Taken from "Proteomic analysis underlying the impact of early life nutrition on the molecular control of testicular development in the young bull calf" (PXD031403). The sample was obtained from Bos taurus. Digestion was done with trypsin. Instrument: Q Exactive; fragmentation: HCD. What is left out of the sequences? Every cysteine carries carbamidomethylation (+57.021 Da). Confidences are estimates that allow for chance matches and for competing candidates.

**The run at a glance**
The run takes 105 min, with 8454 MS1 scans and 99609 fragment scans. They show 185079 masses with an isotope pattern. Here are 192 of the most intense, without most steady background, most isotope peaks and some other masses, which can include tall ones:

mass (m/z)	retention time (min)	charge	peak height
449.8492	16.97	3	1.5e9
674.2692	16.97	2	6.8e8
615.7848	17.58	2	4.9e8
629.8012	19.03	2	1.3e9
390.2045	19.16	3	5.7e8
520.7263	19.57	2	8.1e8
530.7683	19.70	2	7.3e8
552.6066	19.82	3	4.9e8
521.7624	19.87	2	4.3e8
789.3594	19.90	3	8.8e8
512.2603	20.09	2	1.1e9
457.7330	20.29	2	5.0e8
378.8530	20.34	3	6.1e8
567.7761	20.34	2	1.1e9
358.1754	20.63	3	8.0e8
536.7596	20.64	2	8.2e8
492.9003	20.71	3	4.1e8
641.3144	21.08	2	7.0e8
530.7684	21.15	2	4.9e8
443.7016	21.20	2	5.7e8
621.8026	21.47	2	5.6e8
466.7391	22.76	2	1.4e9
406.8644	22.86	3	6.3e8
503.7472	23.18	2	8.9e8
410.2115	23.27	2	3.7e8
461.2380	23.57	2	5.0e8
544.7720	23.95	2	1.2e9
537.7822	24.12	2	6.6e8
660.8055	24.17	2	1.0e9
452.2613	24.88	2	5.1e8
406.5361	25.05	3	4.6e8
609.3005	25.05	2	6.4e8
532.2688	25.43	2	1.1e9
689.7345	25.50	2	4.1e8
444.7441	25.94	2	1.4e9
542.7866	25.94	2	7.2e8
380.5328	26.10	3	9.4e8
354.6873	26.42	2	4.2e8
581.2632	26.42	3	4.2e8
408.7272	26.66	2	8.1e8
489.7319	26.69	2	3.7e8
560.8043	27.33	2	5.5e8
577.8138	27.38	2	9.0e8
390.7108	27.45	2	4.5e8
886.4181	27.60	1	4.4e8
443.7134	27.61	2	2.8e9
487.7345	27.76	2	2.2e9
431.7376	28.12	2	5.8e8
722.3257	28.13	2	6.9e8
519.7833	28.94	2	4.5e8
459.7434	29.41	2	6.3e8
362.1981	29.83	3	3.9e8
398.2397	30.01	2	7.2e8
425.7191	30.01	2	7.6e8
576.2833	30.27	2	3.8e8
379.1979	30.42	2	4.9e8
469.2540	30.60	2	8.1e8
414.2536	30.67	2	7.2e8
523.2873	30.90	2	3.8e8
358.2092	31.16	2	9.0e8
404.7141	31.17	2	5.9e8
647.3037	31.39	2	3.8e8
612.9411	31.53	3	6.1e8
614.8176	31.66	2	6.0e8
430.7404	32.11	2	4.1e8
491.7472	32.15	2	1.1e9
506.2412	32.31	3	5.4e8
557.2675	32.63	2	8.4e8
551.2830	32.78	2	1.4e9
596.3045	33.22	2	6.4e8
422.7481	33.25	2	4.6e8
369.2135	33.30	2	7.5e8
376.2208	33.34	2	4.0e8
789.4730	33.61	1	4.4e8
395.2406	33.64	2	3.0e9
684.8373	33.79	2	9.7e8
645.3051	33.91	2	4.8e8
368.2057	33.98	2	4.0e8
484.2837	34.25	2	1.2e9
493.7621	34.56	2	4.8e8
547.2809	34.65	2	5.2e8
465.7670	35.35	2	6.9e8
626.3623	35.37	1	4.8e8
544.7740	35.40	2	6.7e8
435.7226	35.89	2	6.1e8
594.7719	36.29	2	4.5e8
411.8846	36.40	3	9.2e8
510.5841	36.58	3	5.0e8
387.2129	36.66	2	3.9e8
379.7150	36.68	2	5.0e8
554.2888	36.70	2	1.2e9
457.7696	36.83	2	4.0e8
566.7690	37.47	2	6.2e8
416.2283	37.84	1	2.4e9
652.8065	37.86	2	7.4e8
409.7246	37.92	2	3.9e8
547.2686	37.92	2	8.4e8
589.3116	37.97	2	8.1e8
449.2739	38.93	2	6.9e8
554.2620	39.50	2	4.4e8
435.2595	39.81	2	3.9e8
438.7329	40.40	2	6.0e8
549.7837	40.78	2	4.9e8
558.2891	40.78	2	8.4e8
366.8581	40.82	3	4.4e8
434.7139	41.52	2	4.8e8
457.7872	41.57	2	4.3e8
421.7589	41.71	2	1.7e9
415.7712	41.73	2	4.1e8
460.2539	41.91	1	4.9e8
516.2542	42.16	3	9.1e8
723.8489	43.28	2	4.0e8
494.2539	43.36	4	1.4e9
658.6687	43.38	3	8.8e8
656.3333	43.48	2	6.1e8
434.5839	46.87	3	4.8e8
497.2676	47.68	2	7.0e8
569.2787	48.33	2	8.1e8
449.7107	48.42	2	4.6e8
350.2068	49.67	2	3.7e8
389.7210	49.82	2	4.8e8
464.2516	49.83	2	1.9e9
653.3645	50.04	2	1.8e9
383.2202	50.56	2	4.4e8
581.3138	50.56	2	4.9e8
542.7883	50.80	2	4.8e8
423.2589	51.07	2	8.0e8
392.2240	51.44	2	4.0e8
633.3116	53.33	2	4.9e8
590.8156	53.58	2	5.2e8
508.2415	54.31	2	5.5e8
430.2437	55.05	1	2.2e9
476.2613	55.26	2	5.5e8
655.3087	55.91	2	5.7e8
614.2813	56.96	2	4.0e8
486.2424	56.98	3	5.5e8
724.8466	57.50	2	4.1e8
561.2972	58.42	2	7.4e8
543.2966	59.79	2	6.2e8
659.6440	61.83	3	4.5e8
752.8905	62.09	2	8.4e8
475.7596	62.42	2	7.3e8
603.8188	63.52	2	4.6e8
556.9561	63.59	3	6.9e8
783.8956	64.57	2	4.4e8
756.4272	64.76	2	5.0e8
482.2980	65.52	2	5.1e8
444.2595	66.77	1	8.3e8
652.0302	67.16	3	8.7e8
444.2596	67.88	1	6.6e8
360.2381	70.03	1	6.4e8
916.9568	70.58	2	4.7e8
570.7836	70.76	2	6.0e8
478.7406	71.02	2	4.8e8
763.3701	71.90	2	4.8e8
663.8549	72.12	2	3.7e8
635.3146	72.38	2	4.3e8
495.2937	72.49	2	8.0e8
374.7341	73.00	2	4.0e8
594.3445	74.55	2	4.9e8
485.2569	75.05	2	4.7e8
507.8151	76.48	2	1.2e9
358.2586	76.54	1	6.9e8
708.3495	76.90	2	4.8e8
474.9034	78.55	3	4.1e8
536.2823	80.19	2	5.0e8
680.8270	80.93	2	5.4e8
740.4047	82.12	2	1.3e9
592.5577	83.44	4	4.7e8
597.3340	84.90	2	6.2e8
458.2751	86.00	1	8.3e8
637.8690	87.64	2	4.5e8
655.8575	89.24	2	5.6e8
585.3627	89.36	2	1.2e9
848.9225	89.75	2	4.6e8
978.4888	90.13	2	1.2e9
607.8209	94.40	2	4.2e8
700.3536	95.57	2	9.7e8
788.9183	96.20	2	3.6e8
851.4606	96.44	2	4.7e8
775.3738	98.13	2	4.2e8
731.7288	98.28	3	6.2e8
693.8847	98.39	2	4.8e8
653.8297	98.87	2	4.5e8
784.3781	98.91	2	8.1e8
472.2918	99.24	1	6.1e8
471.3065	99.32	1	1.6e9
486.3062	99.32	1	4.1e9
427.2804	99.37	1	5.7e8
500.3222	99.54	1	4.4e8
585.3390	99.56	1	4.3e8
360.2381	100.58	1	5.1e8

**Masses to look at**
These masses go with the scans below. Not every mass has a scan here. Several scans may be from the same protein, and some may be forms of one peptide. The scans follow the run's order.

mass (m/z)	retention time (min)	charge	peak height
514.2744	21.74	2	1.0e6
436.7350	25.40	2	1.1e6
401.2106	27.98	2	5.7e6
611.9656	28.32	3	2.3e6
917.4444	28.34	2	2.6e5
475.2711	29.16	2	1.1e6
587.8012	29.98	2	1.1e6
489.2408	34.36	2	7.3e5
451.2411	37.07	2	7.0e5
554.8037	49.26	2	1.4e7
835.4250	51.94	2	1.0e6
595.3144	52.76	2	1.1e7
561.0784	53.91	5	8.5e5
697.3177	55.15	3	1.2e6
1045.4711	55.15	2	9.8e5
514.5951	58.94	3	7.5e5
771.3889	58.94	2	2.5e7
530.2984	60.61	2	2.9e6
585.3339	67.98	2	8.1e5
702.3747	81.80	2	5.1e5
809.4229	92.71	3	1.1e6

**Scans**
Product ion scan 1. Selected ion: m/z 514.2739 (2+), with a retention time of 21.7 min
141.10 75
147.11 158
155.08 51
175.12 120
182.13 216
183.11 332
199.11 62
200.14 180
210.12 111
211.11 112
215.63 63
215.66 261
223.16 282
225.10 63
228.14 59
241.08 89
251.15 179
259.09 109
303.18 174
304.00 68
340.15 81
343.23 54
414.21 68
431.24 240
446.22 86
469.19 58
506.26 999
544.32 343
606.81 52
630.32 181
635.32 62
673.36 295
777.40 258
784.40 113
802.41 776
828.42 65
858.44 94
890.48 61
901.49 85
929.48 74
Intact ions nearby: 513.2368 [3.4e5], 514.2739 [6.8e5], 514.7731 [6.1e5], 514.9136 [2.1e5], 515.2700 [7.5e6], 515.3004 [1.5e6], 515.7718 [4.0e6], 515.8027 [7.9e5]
Putative peptide: HISEAETLK
Match confidence: good
Peak annotations: 223.16 a2; 777.40 y7; 251.15 b2; 147.11 y1; 890.48 y8; 343.23 y3-H2O
Likely co-fragmented peptide: QVEELQQR [z=2] - 175.12 y1; 228.14 b2; 303.18 y2; 431.24 y3; 544.32 y4; 673.36 y5; 802.41 y6

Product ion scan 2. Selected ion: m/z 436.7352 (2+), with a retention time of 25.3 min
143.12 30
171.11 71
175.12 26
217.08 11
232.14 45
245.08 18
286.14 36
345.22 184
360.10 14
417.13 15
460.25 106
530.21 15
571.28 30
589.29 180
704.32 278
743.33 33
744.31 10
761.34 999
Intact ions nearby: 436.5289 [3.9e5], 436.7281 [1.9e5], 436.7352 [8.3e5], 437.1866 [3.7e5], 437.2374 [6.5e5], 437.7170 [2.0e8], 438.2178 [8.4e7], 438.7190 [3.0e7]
Putative peptide: HFGAIEAK
Match confidence: tentative
Peak annotations: nothing assigned
Likely co-fragmented peptide: IGDEDIGR [z=2] - 171.11 b2; 175.12 y1; 232.14 y2; 286.14 b3; 345.22 y3; 460.25 y4; 530.21 b5; 589.29 y5; 704.32 y6; 761.34 y7

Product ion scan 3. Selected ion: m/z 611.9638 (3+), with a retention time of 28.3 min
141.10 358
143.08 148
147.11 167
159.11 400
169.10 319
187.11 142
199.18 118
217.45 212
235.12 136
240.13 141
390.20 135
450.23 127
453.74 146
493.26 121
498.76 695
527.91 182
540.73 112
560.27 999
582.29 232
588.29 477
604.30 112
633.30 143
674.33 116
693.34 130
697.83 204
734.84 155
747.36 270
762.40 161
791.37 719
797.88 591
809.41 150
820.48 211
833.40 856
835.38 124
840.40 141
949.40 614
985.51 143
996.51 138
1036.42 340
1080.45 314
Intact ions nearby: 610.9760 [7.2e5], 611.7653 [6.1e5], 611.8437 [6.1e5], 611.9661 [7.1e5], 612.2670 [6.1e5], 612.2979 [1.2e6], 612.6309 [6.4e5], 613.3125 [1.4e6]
Putative peptide: APATVEDRVSDSATASEK
Match confidence: good
Peak annotations: 833.40 y16^2; 797.88 y15^2; 588.29 y17^3; 141.10 a2; 169.10 b2; 747.36 y14^2; 697.83 y13^2; 147.11 y1; 633.30 y12^2; 240.13 b3; 693.34 y7; 835.38 b17-H2O^2

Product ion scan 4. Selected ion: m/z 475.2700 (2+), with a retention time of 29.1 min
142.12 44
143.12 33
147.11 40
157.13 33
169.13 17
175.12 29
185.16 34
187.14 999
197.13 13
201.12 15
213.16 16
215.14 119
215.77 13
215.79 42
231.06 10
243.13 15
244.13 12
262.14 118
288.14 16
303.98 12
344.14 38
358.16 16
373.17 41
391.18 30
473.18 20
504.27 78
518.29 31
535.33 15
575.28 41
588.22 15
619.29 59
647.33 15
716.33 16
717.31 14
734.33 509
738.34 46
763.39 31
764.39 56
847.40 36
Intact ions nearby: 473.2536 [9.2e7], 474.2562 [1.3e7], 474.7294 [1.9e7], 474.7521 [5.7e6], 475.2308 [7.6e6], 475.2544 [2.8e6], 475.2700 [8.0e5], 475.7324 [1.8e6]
Putative peptide: VDVTPPPPK
Match confidence: speculative
Peak annotations: 147.11 y1; 518.29 y5-NH3; 535.33 y5

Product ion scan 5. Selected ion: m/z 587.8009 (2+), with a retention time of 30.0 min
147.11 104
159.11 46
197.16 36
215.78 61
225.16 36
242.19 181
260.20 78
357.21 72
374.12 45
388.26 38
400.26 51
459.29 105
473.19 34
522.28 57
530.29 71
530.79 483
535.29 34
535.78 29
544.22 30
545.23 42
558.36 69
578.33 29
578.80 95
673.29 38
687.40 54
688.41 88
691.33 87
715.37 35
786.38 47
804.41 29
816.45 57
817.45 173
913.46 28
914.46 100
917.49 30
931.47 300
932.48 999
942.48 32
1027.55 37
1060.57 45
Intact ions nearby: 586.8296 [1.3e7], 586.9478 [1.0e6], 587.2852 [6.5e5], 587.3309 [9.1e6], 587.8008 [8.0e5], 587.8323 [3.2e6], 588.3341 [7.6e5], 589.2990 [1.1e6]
Putative peptide: QELISAQEEK
Match confidence: good
Peak annotations: 147.11 y1; 578.80 prec-H2O^2; 691.33 y6; 786.38 y7-H2O; 917.49 y8; 804.41 y7

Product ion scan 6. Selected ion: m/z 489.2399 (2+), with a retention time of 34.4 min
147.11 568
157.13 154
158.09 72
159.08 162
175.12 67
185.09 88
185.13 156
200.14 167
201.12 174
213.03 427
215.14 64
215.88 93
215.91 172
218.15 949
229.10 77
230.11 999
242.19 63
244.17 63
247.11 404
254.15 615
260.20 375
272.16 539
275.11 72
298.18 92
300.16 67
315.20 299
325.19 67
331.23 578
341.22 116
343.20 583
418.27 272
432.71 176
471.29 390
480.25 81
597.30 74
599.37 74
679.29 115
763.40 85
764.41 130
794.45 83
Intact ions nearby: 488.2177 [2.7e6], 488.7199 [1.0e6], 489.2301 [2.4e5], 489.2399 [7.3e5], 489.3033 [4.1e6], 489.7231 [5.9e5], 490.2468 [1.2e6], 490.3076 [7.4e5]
Putative peptide: NAELM(ox)DLR
Match confidence: tentative
Peak annotations: 158.09 a2; 175.12 y1

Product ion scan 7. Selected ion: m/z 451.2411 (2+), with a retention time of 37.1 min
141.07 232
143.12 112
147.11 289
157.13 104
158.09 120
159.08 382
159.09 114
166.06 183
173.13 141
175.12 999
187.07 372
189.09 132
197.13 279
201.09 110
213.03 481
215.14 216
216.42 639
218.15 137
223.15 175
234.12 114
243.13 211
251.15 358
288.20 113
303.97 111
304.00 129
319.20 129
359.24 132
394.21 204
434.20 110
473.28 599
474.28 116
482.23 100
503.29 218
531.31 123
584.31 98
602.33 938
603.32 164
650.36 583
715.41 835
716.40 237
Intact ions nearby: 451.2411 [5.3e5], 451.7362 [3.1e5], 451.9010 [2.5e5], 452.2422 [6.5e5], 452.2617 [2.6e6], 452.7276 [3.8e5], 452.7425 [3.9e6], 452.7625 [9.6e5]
Putative peptide: GELENALR
Match confidence: firm
Peak annotations: 175.12 y1; 602.33 y5; 715.41 y6; 473.28 y4; 159.08 a2; 187.07 b2; 215.14 int EL-CO; 243.13 int EL; 359.24 y3; 158.09 y1-NH3; 288.20 y2; 584.31 y5-H2O

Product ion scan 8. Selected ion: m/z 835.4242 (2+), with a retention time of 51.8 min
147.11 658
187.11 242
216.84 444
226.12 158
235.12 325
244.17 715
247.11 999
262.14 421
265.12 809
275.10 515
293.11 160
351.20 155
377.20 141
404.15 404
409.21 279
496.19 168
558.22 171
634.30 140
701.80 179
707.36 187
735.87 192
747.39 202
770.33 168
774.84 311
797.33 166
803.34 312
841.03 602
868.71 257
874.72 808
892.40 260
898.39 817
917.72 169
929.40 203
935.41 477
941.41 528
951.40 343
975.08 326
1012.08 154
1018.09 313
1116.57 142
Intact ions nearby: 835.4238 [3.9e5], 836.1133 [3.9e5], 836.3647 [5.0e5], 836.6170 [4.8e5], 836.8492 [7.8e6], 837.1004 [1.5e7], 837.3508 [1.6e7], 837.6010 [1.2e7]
Putative peptide: AGAGPAEQQLLQETEK
Match confidence: good
Peak annotations: 147.11 y1; 747.39 y6; 735.87 y13^2; 707.36 y12^2; 377.20 y3; 634.30 y5

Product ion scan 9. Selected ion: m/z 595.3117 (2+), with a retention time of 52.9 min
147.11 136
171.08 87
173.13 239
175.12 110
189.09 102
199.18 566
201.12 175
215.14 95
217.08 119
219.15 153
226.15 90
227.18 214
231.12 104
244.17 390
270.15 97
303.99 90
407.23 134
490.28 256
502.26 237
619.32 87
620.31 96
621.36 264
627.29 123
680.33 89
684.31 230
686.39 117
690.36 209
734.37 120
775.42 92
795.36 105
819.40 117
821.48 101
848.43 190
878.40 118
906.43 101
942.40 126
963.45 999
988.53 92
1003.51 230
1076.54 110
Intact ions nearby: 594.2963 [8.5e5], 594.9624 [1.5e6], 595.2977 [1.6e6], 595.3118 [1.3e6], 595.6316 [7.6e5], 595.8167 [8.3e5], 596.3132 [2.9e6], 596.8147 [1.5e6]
Putative peptide: ILGSEAEPAFR
Match confidence: firm
Peak annotations: 963.45 y9; 199.18 a2; 490.28 y4; 227.18 b2; 690.36 y6; 819.40 y7; 1076.54 y10; 175.12 y1; 906.43 y8; 619.32 y5
Likely co-fragmented peptide: M(ox)RPPEGYDTVTLYPK [z=3] - 147.11 y1; 244.17 y2; 407.23 y3; 621.36 y5; 627.29 b5; 684.31 b6; 821.48 y7

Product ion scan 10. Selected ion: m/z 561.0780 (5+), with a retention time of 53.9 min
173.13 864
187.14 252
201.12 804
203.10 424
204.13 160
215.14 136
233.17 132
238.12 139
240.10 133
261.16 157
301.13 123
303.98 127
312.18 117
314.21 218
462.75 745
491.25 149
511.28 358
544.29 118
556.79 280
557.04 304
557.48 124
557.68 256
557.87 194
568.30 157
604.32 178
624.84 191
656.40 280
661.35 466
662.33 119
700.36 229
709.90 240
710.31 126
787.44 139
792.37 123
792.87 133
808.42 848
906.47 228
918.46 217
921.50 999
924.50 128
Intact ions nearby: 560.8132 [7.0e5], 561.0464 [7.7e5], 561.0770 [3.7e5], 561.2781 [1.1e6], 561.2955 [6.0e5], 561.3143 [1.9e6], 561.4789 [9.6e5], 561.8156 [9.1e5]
Putative peptide: QQILTHQQQLEEQDHLLEDYHR
Match confidence: tentative
Peak annotations: 557.68 prec-NH3^5; 557.87 prec-NH3^5 M+1; 238.12 y3^2; 240.10 b2-NH3; 557.48 prec-H2O^5; 792.37 y12^2; 544.29 b9-H2O^2; 312.18 y2
Likely co-fragmented peptide: TVIFVATGEGK [z=2] - 201.12 b2; 204.13 y2; 314.21 b3; 491.25 y5; 661.35 y7; 808.42 y8; 921.50 y9

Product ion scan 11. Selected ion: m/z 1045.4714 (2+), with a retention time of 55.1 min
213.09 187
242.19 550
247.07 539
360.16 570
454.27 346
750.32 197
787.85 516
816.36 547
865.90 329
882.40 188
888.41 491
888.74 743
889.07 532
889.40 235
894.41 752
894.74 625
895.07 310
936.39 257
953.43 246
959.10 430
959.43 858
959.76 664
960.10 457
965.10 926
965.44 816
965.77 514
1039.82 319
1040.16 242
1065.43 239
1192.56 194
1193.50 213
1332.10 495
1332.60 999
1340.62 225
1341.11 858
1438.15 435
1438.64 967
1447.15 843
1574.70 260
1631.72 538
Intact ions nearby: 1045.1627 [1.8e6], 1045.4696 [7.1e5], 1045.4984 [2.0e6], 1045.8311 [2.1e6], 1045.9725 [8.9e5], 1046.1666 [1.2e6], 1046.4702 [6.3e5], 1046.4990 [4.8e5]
Putative peptide: DMIVGPGNLQEGESEGDSQK
Match confidence: good
Peak annotations: 360.16 b3; 816.36 y16^2; 247.07 b2; 1631.72 y16; 787.85 y15^2; 865.90 y17^2; 1574.70 y15; 936.39 y9; 1065.43 y10; 1340.62 b13; 1193.50 y11; 750.32 y7

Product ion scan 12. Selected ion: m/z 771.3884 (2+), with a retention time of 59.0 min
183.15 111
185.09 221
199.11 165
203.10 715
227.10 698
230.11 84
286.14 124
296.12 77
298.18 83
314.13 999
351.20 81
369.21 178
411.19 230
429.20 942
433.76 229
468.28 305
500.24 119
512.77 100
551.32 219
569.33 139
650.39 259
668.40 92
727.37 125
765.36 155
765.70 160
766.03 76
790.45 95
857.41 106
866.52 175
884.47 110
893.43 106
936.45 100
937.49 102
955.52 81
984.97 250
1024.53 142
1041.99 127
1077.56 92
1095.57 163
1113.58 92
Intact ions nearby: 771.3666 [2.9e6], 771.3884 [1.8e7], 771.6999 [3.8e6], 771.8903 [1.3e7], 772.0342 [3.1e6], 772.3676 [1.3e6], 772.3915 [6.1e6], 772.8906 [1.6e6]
Putative peptide: PISAVTVTDASAPESP
Match confidence: firm
Peak annotations: 314.13 y3-H2O; 429.20 y4; 203.10 y2; 227.10 int PE; 468.28 b5; 650.39 b7-H2O; 411.19 y4-H2O; 185.09 y2-H2O; 551.32 b6-H2O; 369.21 b4; 199.11 int PE-CO; 1095.57 b12-H2O; 1024.53 b11-H2O; 569.33 b6; 500.24 y5; 183.15 a2; 884.47 b9; 937.49 b10-H2O; 668.40 b7; 1113.58 b12; 230.11 int ASA; 298.18 b3; 351.20 b4-H2O

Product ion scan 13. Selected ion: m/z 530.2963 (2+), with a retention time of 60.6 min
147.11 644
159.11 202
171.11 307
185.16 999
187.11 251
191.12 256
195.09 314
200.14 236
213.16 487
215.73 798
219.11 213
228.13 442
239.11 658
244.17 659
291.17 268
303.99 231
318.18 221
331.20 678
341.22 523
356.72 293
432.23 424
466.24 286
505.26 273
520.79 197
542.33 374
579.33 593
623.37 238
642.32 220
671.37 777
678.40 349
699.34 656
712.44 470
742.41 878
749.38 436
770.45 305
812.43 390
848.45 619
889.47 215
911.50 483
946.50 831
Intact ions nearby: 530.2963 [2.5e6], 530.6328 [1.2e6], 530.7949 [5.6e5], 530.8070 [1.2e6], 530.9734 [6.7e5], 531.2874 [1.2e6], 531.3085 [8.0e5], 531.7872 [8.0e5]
Putative peptide: LGFAEANLPK
Match confidence: firm
Peak annotations: 742.41 y7; 946.50 y9; 671.37 y6; 244.17 y2; 147.11 y1; 542.33 y5; 171.11 b2; 318.18 b3; 889.47 y8

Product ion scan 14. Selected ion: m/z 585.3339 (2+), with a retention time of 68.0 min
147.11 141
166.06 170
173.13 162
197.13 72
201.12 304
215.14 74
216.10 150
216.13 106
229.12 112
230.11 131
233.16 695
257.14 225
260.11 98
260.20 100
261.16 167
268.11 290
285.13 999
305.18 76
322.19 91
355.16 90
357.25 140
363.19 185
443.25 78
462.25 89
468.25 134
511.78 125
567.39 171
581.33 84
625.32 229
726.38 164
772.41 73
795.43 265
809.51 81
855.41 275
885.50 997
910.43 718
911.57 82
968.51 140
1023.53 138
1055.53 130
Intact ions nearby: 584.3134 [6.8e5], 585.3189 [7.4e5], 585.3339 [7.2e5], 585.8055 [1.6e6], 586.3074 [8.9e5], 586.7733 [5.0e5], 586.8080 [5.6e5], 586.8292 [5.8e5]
Putative peptide: VCTLEPLPIK
Match confidence: good
Peak annotations: 567.39 y5; 147.11 y1; 357.25 y3; 260.20 y2; 260.11 b2; 809.51 y7

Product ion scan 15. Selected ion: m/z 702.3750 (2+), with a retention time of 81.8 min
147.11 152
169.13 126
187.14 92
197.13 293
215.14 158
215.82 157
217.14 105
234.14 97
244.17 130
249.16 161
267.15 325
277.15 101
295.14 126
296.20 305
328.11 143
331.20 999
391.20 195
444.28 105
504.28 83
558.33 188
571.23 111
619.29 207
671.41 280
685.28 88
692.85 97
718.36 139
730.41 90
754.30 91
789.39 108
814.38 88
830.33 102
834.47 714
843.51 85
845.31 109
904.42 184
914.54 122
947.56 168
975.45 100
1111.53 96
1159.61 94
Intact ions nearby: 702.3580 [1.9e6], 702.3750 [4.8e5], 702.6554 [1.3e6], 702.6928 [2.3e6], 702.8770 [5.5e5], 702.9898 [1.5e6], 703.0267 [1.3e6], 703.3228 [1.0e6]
Putative peptide: LMNMAINELNIK
Match confidence: good
Peak annotations: 147.11 y1; 914.54 y8; 217.14 a2; 1159.61 y10; 730.41 y6; 843.51 y7
Likely co-fragmented peptide: LTVPDDTAANCIYLNIPSK [z=3] - 215.14 b2; 234.14 y2; 331.20 y3; 444.28 y4; 558.33 y5; 671.41 y6; 834.47 y7; 947.56 y8

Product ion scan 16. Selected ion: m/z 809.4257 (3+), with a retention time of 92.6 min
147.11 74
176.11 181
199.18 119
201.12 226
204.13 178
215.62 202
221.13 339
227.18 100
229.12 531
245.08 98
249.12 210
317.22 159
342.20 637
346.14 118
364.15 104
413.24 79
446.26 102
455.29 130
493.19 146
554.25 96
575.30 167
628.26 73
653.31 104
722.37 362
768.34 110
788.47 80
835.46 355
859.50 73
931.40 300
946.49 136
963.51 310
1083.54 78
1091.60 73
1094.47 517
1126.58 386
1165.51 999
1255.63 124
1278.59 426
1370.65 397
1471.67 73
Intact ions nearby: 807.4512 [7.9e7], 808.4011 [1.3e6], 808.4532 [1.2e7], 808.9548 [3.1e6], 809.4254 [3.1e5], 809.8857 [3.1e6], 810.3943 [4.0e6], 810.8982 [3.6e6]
Putative peptide: HQATLELTESGVEATAASVVSVAR
Match confidence: tentative
Peak annotations: 1126.58 b23^2; 788.47 y8; 859.50 y9
Likely co-fragmented peptide: DLLIAYYDVDYEK [z=2] - 147.11 y1; 229.12 b2; 342.20 b3; 455.29 b4; 554.25 y4; 653.31 y5; 768.34 y6; 931.40 y7; 1094.47 y8; 1165.51 y9; 1278.59 y10

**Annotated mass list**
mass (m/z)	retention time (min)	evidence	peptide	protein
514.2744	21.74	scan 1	HISEAETLK	AKAP9
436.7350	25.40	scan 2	HFGAIEAK (uncertain)	AKAP9, if the peptide is right
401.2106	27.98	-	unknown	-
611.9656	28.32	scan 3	APATVEDRVSDSATASEK	GORASP2
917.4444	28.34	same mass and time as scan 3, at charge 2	APATVEDRVSDSATASEK	GORASP2
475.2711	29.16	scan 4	VDVTPPPPK (only a guess)	GORASP2, if the peptide is right
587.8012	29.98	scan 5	QELISAQEEK	AKAP9
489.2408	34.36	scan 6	NAELM(ox)DLR (uncertain)	AKAP9, if the peptide is right
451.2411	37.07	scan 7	GELENALR	AKAP9
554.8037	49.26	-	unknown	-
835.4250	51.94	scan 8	AGAGPAEQQLLQETEK	AKAP9
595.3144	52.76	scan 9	ILGSEAEPAFR	GPX8
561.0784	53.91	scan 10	QQILTHQQQLEEQDHLLEDYHR (uncertain)	AKAP9, if the peptide is right
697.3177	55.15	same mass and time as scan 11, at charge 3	DMIVGPGNLQEGESEGDSQK	Factor XIIa inhibitor (P50448)
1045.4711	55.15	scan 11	DMIVGPGNLQEGESEGDSQK	Factor XIIa inhibitor (P50448)
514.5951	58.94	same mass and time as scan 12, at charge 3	PISAVTVTDASAPESP	GORASP2
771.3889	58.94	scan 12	PISAVTVTDASAPESP	GORASP2
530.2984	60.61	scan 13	LGFAEANLPK	AKAP9
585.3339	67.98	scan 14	VCTLEPLPIK	AKAP9
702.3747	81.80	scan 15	LMNMAINELNIK	AKAP9
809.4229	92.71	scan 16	HQATLELTESGVEATAASVVSVAR (uncertain)	a variant or close relative of Factor XIIa inhibitor (P50448), if the peptide is right

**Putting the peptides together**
- Scans 1, 5, 7, 8, 13, 14 and 15: 7 peptides of A-kinase anchoring protein 9 (AKAP9, A0A3Q1MK49). These scans cover residues 622-629, 643-654, 1299-1308, 1440-1449, 2127-2142, 2908-2917 and 2990-2998 of its 4049 residues. Scans 2, 6 and 10 may belong here too.
- Scans 3 and 12: 2 peptides of Golgi reassembly stacking protein 2 (GORASP2, A0A3Q1MS08). These scans cover residues 451-484 of its 484 residues. Scan 4 may belong here too.